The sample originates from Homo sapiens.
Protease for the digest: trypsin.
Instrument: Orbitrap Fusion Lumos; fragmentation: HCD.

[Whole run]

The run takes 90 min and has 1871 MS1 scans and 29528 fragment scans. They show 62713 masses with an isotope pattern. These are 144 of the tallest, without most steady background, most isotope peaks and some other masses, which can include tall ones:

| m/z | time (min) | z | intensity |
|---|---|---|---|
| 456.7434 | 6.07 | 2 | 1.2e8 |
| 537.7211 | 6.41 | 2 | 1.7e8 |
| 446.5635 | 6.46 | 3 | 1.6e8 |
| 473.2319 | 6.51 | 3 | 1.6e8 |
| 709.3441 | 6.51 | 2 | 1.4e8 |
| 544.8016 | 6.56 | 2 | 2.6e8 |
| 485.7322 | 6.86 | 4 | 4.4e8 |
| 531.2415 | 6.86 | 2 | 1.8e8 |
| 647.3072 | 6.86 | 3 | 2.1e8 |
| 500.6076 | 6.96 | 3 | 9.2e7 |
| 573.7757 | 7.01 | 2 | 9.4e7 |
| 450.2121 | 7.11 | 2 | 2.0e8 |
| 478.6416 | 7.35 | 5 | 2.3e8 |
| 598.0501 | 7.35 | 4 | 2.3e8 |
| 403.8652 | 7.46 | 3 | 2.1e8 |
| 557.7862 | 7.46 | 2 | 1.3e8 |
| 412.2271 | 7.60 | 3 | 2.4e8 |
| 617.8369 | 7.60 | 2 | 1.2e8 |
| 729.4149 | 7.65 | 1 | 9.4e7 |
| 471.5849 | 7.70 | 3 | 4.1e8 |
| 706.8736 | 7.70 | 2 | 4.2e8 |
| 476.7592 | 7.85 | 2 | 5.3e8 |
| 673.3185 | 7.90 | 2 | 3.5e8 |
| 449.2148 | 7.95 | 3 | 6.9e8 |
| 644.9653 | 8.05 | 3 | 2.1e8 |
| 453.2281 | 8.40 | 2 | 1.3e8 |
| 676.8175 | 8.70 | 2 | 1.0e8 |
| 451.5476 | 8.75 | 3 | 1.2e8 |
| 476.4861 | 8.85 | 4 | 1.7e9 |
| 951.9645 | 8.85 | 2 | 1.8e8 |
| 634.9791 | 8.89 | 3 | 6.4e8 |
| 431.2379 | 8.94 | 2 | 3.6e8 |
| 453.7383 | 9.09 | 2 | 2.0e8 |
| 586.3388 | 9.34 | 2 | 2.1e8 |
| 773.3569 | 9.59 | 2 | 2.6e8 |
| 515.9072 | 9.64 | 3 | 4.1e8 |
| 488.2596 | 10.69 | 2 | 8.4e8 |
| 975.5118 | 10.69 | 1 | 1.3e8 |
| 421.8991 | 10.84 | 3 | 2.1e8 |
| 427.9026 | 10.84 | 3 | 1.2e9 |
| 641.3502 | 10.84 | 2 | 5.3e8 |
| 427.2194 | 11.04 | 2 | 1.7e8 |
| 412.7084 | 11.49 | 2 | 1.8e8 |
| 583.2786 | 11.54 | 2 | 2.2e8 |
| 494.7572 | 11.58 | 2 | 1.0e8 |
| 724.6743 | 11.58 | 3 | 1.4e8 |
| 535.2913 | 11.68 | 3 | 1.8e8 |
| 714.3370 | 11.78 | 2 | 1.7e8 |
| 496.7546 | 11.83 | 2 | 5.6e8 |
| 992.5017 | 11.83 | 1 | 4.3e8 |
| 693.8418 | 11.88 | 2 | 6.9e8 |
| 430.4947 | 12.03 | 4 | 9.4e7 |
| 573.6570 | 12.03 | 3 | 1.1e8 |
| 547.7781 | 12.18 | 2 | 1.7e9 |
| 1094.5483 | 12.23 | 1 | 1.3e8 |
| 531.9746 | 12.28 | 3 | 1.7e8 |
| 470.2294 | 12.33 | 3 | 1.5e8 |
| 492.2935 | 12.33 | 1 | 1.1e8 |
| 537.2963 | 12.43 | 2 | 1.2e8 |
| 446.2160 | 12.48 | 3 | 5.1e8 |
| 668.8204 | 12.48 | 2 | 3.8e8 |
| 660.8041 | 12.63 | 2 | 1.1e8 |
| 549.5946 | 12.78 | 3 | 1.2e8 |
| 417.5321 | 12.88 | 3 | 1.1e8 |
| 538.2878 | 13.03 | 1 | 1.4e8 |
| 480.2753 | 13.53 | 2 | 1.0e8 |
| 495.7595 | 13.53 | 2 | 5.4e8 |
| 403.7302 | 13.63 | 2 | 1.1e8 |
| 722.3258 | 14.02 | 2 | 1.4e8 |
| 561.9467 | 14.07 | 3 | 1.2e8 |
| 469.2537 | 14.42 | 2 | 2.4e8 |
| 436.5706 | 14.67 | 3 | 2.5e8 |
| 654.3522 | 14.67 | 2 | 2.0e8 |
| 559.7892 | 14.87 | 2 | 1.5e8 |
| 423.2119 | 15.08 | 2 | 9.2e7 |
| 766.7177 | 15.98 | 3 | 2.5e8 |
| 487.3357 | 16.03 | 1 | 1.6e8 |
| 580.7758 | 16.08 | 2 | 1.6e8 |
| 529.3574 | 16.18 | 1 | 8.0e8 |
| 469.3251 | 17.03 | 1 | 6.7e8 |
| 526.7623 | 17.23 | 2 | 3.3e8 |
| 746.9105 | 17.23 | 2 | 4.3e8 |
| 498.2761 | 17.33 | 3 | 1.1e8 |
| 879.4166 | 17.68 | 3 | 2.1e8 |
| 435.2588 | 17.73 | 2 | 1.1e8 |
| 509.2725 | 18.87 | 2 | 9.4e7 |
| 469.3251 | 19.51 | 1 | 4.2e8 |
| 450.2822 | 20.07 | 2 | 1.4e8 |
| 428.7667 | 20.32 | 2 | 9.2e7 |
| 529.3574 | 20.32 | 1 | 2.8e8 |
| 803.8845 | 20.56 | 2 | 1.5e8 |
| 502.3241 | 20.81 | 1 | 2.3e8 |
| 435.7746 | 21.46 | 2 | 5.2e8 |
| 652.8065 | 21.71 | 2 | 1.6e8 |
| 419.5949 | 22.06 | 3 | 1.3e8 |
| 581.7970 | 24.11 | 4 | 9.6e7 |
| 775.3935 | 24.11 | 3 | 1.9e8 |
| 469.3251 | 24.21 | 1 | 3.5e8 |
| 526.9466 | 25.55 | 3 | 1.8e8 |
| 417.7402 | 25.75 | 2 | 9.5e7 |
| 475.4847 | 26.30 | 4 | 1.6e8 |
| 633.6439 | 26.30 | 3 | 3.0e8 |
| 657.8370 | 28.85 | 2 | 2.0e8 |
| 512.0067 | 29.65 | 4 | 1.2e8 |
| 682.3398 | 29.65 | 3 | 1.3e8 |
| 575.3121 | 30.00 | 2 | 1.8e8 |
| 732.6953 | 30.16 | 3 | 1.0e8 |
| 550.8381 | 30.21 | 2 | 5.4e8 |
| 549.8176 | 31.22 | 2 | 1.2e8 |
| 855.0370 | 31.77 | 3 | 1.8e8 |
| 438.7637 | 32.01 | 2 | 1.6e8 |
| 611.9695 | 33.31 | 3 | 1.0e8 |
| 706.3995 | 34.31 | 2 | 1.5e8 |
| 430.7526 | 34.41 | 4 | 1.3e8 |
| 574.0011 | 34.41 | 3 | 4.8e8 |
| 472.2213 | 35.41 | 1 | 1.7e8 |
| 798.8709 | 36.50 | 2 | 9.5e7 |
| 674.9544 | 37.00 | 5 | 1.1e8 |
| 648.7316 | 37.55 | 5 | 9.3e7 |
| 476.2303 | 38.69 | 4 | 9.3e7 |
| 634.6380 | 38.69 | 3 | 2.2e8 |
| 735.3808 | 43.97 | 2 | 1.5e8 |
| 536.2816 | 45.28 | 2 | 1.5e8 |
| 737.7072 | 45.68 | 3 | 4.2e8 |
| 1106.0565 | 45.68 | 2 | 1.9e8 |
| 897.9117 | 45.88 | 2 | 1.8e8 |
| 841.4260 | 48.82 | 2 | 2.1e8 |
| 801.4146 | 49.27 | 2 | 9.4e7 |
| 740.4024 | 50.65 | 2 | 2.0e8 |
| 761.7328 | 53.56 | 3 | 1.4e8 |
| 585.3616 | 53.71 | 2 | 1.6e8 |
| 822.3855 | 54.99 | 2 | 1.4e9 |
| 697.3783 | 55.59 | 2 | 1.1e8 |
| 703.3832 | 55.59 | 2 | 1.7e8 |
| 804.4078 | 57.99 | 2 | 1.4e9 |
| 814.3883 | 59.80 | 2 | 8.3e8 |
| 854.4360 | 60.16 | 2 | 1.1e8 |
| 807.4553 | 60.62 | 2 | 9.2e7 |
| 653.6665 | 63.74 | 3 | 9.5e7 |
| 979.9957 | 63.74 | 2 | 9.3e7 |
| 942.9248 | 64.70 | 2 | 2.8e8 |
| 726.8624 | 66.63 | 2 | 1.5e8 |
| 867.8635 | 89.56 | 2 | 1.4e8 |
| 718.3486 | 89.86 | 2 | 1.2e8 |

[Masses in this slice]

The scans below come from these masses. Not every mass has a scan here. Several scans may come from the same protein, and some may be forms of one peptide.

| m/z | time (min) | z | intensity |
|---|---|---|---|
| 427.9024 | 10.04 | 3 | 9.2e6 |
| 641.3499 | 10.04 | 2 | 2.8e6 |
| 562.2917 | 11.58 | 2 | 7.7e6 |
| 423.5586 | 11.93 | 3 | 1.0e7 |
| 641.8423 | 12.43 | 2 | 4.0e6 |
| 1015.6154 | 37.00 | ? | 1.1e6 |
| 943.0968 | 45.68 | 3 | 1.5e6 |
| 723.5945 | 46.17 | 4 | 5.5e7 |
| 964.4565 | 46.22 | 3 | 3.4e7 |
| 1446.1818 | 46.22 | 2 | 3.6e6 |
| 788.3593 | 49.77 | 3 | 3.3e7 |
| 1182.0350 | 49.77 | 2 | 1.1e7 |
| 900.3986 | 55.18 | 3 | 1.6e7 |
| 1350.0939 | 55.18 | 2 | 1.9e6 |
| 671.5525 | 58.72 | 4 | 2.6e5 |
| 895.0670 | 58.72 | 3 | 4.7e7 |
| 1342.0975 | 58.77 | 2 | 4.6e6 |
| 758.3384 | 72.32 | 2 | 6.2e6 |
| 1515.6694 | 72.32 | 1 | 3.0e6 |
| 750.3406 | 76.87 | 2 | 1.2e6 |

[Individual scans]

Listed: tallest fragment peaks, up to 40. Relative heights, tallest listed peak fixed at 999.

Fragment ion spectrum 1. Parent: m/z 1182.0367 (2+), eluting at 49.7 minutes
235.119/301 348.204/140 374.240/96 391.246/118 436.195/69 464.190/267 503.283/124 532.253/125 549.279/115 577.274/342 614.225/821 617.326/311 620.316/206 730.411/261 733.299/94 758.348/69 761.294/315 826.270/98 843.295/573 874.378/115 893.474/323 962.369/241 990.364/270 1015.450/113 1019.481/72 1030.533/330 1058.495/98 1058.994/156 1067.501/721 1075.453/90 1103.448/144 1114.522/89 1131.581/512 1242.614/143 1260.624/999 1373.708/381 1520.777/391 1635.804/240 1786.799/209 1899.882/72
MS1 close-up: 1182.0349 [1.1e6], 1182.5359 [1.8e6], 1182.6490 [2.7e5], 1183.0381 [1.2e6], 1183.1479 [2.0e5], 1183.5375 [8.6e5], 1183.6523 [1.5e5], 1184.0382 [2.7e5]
Candidates, best first:
- NDPHLC(+47.98)DFIETHYLNEQVK (90%)
Annotated peaks:
235.119: internal PH
348.204: internal PHL
374.240: y3
436.195: a4
464.190: b4
503.283: y4
549.279: a5
577.274: b5
614.225: internal PHLC(+47.98)D
617.326: y5
730.411: y6
761.294: internal PHLC(+47.98)DF
826.270: b7-NH3
843.295: b7
893.474: y7
962.369: a8
990.364: b8
1030.533: y8
1058.495: y17-H2O(2+)
1058.994: y17-NH3(2+)
1067.501: y17(2+)
1075.453: a9
1103.448: b9
1131.581: y9
1242.614: y10-H2O
1260.624: y10
1373.708: y11
1520.777: y12
1635.804: y13
1786.799: y14
1899.882: y15

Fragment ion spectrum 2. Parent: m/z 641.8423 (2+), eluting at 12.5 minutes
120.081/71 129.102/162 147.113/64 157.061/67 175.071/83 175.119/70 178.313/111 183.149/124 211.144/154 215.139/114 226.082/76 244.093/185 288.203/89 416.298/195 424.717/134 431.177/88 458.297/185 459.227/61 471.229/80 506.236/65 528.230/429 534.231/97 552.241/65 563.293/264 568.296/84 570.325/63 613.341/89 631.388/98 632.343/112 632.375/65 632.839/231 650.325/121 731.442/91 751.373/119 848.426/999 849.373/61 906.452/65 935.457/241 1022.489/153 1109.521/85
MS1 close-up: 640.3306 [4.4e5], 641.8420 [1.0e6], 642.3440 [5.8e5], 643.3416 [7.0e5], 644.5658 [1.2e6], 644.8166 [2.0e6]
Candidates, best first:
- ELGDHVTN(+0.98)LRK (80%)
Annotated peaks:
129.102: y1-H2O
147.113: y1
215.139: a2
416.298: y3
534.231: b5-H2O
552.241: b5
632.375: y5
632.839: precursor-H2O(2+)
731.442: y6
849.373: b8-H2O

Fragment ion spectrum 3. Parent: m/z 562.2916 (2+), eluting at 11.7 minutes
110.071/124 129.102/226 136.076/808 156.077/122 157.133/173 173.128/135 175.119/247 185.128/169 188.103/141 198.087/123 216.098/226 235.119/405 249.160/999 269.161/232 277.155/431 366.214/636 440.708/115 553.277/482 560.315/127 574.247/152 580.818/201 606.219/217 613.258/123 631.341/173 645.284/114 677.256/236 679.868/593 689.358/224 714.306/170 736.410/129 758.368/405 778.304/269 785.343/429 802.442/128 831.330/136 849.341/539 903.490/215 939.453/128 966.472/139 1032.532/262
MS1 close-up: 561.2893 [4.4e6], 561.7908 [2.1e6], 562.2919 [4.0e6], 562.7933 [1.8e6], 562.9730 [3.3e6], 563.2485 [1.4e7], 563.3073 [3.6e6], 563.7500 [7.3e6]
Candidates, best first:
- LATDKNDPHL (45%)
Annotated peaks:
110.071: H immonium
157.133: a2
185.128: b2
269.161: y2
366.214: y3
758.368: b7
939.453: y8

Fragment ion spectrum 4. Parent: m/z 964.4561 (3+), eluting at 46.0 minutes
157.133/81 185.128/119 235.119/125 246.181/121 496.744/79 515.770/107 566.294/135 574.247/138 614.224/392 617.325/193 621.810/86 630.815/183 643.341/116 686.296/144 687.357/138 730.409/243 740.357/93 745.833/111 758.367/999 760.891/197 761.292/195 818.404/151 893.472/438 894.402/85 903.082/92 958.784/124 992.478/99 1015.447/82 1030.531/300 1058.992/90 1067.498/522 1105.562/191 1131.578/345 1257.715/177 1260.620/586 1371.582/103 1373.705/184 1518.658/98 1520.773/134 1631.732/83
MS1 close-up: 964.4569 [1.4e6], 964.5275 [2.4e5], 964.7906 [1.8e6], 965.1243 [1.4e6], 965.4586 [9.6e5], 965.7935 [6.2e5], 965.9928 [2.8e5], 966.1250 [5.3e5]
Relative to scan 1, the neutral mass is about 528.29 Da heavier. Shared peaks include that scan's y6, y7, y8, y9, y10, y11, y12 and y17(2+). Moved by the same mass: that scan's b4 to 992.478 (b9 here), b5 to 1105.562 (b10 here), b7 to 1371.582 (b12 here), b8 to 1518.658 (b13 here), b9 to 1631.732 (b14 here).
Candidates, best first:
- LATDKNDPHLC(+47.98)DFIETHYLNEQVK (90%)
Annotated peaks:
157.133: a2
185.128: b2
235.119: internal PH
246.181: y2
496.744: b9(2+)
515.770: y8(2+)
566.294: y9(2+)
614.224: internal PHLC(+47.98)D
617.325: y5
621.810: y10-H2O(2+)
630.815: y10(2+)
643.341: b6
686.296: b12(2+)
687.357: y11(2+)
730.409: y6
740.357: b7-H2O
758.367: b7
760.891: y12(2+)
761.292: internal PHLC(+47.98)DF
818.404: y13(2+)
893.472: y7
903.082: y22(3+)
958.784: precursor-NH3(3+)
992.478: b9
1030.531: y8
1058.992: y17-NH3(2+)
1067.498: y17(2+)
1105.562: b10
1131.578: y9
1260.620: y10
1371.582: b12
1373.705: y11
1518.658: b13
1520.773: y12
1631.732: b14

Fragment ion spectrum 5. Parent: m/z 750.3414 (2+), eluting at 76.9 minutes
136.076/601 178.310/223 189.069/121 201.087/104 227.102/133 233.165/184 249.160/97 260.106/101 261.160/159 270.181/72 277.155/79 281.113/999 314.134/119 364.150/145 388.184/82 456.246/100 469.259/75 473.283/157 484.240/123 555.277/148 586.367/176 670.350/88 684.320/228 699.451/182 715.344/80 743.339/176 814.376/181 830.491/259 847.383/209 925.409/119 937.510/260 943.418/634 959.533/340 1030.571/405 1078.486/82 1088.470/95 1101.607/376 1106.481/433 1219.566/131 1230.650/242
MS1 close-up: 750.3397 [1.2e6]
Candidates, best first:
- MGAPESGLAEYLFD (99%)
Annotated peaks:
136.076: Y immonium
189.069: b2
201.087: internal AE
227.102: internal PE
233.165: internal LF-CO
249.160: internal YL-CO
260.106: b3
261.160: internal LF
277.155: internal YL
281.113: y2
314.134: internal PES
364.150: internal AEY
484.240: internal PESGL
555.277: internal PESGLA
715.344: a8
743.339: b8
814.376: b9
925.409: b10-H2O
943.418: b10
1078.486: a11
1088.470: b11-H2O
1106.481: b11
1219.566: b12

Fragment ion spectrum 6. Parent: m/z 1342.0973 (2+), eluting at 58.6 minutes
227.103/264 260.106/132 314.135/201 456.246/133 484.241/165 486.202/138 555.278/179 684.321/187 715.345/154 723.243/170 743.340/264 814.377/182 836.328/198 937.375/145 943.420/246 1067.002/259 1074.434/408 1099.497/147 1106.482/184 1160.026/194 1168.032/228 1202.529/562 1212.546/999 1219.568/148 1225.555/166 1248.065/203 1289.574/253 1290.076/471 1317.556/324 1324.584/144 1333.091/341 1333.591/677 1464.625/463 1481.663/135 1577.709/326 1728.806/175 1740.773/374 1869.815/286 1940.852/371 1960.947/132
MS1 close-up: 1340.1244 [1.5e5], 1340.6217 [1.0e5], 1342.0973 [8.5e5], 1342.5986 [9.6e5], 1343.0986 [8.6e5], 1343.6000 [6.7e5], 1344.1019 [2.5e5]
Against scan 5, the neutral mass is about 1183.51 Da heavier. Shared peaks include scan 5's b3, b8, b9, b10, b11 and b12. Shifted by that mass: scan 5's y2 to 1464.625 (y13 here).
Candidates, best first:
- MGAPESGLAEYLFDKHTLGDSDNES (99%)
Annotated peaks:
227.103: internal PE
260.106: b3
314.135: internal PES
484.241: internal PESGL
486.202: b5
555.278: internal PESGLA
715.345: a8
723.243: y7
743.340: b8
814.377: b9
836.328: y8
937.375: y9
943.420: b10
1067.002: b20(2+)
1074.434: y10
1099.497: y20(2+)
1106.482: b11
1168.032: b22(2+)
1202.529: y11
1212.546: y22(2+)
1219.568: b12
1248.065: y23(2+)
1289.574: b24(2+)
1290.076: b24(2+) isotope
1317.556: y12
1333.091: precursor-H2O(2+)
1333.591: precursor-NH3(2+)
1464.625: y13
1481.663: b14
1577.709: y14
1728.806: b16-H2O
1740.773: y15
1869.815: y16
1940.852: y17
1960.947: b18

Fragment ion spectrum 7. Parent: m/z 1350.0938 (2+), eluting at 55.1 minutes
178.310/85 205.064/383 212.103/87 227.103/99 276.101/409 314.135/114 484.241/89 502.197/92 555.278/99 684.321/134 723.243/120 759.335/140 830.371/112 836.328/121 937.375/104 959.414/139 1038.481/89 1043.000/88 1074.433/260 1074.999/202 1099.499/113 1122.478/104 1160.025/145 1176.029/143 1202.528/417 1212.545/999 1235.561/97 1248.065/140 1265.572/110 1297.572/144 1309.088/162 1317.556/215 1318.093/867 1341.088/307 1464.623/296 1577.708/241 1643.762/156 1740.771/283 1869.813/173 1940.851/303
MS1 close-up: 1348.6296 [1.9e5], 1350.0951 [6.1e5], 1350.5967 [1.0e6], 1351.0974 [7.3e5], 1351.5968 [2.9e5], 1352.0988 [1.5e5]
Against scan 6, this peptide measures about 15.99 Da heavier. The peaks in common include scan 6's y13, y14, y15, y16, y17, y20(2+), y22(2+) and y23(2+). Shifted by that mass: scan 6's b3 to 276.101, b5 to 502.197, b8 to 759.335, b9 to 830.371, b10 to 959.414.
Candidates, best first:
- M(+15.99)GAPESGLAEYLFDKHTLGDSDNES (99%)
Annotated peaks:
205.064: b2
212.103: b3-CH4SO
227.103: internal PE
276.101: b3
314.135: internal PES
484.241: internal PESGL
502.197: b5
555.278: internal PESGLA
723.243: y7
759.335: b8
830.371: b9
836.328: y8
937.375: y9
959.414: b10
1074.433: y10
1074.999: b20(2+)
1099.499: y20(2+)
1122.478: b11
1176.029: b22(2+)
1202.528: y11
1212.545: y22(2+)
1235.561: b12
1248.065: y23(2+)
1297.572: b24(2+)
1317.556: y12
1318.093: precursor-CH4SO(2+)
1341.088: precursor-H2O(2+)
1464.623: y13
1577.708: y14
1740.771: y15
1869.813: y16
1940.851: y17

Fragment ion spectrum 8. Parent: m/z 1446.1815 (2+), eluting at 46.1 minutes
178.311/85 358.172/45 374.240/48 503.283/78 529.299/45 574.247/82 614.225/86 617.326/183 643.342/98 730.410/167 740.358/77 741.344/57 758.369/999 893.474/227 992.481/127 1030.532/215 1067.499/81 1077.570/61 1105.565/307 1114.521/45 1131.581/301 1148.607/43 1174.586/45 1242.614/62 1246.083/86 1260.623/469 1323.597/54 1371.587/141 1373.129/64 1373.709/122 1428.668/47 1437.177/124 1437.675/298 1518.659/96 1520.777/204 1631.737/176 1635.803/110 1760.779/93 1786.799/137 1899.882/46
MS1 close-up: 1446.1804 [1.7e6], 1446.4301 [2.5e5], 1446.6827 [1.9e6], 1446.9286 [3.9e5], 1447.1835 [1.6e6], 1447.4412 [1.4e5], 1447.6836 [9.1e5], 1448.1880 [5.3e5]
Same neutral mass as scan 4, at another charge and at about the same time. Shared peaks include scan 4's y6, y7, y8, y9, y10, y11, y12 and y17(2+).
Candidates, best first:
- LATDKNDPHLC(+47.98)DFIETHYLNEQVK (90%)
Annotated peaks:
358.172: internal DKN
374.240: y3
503.283: y4
529.299: b5
614.225: internal PHLC(+47.98)D
617.326: y5
643.342: b6
730.410: y6
740.358: b7-H2O
741.344: b7-NH3
758.369: b7
893.474: y7
992.481: b9
1030.532: y8
1067.499: y17(2+)
1077.570: a10
1105.565: b10
1131.581: y9
1242.614: y10-H2O
1246.083: y20(2+)
1260.623: y10
1323.597: b22(2+)
1371.587: b12
1373.129: b23(2+)
1373.709: y11
1437.177: precursor-H2O(2+)
1437.675: precursor-NH3(2+)
1518.659: b13
1520.777: y12
1631.737: b14
1635.803: y13
1760.779: b15
1786.799: y14
1899.882: y15

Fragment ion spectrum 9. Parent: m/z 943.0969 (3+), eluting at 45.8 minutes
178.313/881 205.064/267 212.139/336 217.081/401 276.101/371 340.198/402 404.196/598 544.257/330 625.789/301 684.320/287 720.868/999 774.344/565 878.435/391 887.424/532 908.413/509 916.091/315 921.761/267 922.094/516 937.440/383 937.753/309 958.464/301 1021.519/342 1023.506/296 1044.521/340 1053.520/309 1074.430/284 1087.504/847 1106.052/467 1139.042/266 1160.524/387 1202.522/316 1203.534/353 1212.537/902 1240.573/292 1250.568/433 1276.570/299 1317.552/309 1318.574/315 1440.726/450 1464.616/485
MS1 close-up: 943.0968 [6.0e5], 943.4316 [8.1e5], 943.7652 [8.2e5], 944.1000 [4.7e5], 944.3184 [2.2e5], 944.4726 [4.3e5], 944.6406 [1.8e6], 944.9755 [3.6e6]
Against scan 7, the neutral mass is about 128.10 Da heavier. Recurring here: that scan's y10, y11, y12, y13 and y22(2+). Moved by the same mass: scan 7's b3 to 404.196 (b4 here), b8 to 887.424 (b9 here), b9 to 958.464 (b10 here), b10 to 1087.504 (b11 here), b11 to 1250.568 (b12 here).
Candidates, best first:
- KM(+15.99)GAPESGLAEYLFDKHTLGDSDNES (90%)
Annotated peaks:
205.064: internal M(+15.99)G
212.139: b2-CH4SO
217.081: y2-H2O
276.101: internal M(+15.99)GA
340.198: b4-CH4SO
404.196: b4
544.257: b11(2+)
625.789: b12(2+)
774.344: b8
887.424: b9
921.761: precursor-CH4SO(3+)
922.094: precursor-CH4SO(3+) isotope
937.440: b17-NH3(2+)
958.464: b10
1023.506: b11-CH4SO
1074.430: y10
1087.504: b11
1139.042: b21(2+)
1202.522: y11
1203.534: y22-H2O(2+)
1212.537: y22(2+)
1250.568: b12
1276.570: y24(2+)
1317.552: y12
1464.616: y13

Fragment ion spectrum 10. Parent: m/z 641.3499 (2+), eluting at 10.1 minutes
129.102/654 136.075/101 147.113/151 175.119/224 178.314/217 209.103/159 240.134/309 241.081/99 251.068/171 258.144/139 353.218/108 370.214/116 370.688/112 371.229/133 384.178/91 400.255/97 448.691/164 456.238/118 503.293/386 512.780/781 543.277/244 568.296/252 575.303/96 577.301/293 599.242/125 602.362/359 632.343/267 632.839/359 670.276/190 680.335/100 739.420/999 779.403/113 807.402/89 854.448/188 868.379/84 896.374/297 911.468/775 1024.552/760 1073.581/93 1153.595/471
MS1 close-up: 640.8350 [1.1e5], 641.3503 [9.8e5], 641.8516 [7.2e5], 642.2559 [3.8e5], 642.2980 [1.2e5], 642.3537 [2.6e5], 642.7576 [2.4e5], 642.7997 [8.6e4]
Candidates, best first:
- KELGDHVTNLR (99%)
Annotated peaks:
175.119: y1
240.134: b2-H2O
258.144: b2
353.218: b3-H2O
370.214: y6(2+)
371.229: b3
456.238: y8(2+)
503.293: y4
512.780: y9(2+)
543.277: b5
568.296: y10-H2O(2+)
577.301: y10(2+)
602.362: y5
632.343: precursor-H2O(2+)
632.839: precursor-NH3(2+)
680.335: b6
739.420: y6
779.403: b7
854.448: y7
911.468: y8
1024.552: y9
1153.595: y10

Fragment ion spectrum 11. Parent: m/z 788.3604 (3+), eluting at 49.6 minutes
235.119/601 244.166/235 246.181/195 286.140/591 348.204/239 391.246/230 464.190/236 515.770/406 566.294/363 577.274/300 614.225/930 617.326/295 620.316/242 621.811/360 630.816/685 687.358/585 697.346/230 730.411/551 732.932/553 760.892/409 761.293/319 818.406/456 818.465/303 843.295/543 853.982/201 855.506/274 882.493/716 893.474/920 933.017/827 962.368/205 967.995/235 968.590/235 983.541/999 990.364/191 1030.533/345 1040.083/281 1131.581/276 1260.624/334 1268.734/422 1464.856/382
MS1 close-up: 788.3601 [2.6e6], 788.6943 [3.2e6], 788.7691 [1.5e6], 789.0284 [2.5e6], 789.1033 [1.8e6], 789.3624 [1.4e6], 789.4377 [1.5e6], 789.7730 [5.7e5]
Same neutral mass as scan 1, in a different charge state and at about the same time. The peaks in common include scan 1's b7, b8, y5, y6, y7, y8, y9 and y10.
Candidates, best first:
- NDPHLC(+47.98)DFIETHYLNEQVK (90%)
Annotated peaks:
235.119: internal PH
246.181: y2
348.204: internal PHL
464.190: b4
515.770: y8(2+)
566.294: y9(2+)
577.274: b5
614.225: internal PHLC(+47.98)D
617.326: y5
621.811: y10-H2O(2+)
630.816: y10(2+)
687.358: y11(2+)
730.411: y6
760.892: y12(2+)
761.293: internal PHLC(+47.98)DF
818.406: y13(2+)
843.295: b7
893.474: y7
962.368: a8
990.364: b8
1030.533: y8
1131.581: y9
1260.624: y10

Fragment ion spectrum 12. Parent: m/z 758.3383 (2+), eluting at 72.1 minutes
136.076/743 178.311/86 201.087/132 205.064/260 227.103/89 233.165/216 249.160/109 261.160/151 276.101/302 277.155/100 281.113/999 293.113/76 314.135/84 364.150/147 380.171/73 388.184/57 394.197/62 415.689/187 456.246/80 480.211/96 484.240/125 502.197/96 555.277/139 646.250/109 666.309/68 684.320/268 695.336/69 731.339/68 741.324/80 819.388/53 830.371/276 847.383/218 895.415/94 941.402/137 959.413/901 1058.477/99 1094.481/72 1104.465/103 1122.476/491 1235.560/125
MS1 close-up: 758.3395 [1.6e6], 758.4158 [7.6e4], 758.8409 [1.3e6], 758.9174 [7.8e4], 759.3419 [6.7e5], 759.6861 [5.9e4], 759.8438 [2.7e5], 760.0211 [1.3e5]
Compared with scan 5, the neutral mass is about 15.99 Da heavier. Shared peaks include scan 5's y2. Shifted by that mass: scan 5's b2 to 205.064, b3 to 276.101, b9 to 830.371, b10 to 959.413, b11 to 1122.476.
Candidates, best first:
- M(+15.99)GAPESGLAEYLFD (99%)
Annotated peaks:
136.076: Y immonium
201.087: internal AE
205.064: b2
227.103: internal PE
233.165: internal LF-CO
249.160: internal YL-CO
261.160: internal LF
276.101: b3
277.155: internal YL
281.113: y2
293.113: internal EY
314.135: internal PES
364.150: internal AEY
394.197: y3
484.240: internal PESGL
502.197: b5
555.277: internal PESGLA
646.250: b7
695.336: b8-CH4SO
741.324: b8-H2O
830.371: b9
895.415: b10-CH4SO
941.402: b10-H2O
959.413: b10
1058.477: b11-CH4SO
1094.481: a11
1104.465: b11-H2O
1122.476: b11
1235.560: b12

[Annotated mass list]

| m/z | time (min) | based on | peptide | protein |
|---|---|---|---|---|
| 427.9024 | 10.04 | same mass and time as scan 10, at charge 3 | KELGDHVTNLR | FTH1 |
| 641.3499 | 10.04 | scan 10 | KELGDHVTNLR | FTH1 |
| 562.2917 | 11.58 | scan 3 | LATDKNDPHL (only a guess) | FTH1, if the peptide is right |
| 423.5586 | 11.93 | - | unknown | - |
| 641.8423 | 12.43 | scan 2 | ELGDHVTN(+0.98)LRK (uncertain) | FTH1, if the peptide is right |
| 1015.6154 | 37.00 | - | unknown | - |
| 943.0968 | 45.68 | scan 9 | KM(+15.99)GAPESGLAEYLFDKHTLGDSDNES | FTH1 |
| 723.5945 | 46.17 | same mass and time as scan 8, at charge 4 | LATDKNDPHLC(+47.98)DFIETHYLNEQVK | FTH1 |
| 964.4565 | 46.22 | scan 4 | LATDKNDPHLC(+47.98)DFIETHYLNEQVK | FTH1 |
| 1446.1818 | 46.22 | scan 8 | LATDKNDPHLC(+47.98)DFIETHYLNEQVK | FTH1 |
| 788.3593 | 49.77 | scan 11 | NDPHLC(+47.98)DFIETHYLNEQVK | FTH1 |
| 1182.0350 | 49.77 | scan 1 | NDPHLC(+47.98)DFIETHYLNEQVK | FTH1 |
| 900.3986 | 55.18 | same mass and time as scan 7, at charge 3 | M(+15.99)GAPESGLAEYLFDKHTLGDSDNES | FTH1 |
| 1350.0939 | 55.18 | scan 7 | M(+15.99)GAPESGLAEYLFDKHTLGDSDNES | FTH1 |
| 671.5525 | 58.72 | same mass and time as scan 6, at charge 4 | MGAPESGLAEYLFDKHTLGDSDNES | FTH1 |
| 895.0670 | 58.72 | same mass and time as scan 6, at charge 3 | MGAPESGLAEYLFDKHTLGDSDNES | FTH1 |
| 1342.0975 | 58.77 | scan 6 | MGAPESGLAEYLFDKHTLGDSDNES | FTH1 |
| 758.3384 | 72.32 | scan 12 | M(+15.99)GAPESGLAEYLFD | FTH1 |
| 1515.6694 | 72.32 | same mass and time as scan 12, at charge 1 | M(+15.99)GAPESGLAEYLFD | FTH1 |
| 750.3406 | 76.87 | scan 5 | MGAPESGLAEYLFD | FTH1 |

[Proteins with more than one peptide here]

- Scans 1, 4, 5, 6, 7, 8, 9, 10, 11 and 12: 6 peptides of Ferritin heavy chain (FTH1, P02794). These scans cover residues 121-144 and 147-183 of its 183 residues. Scans 2 and 3 may belong here too.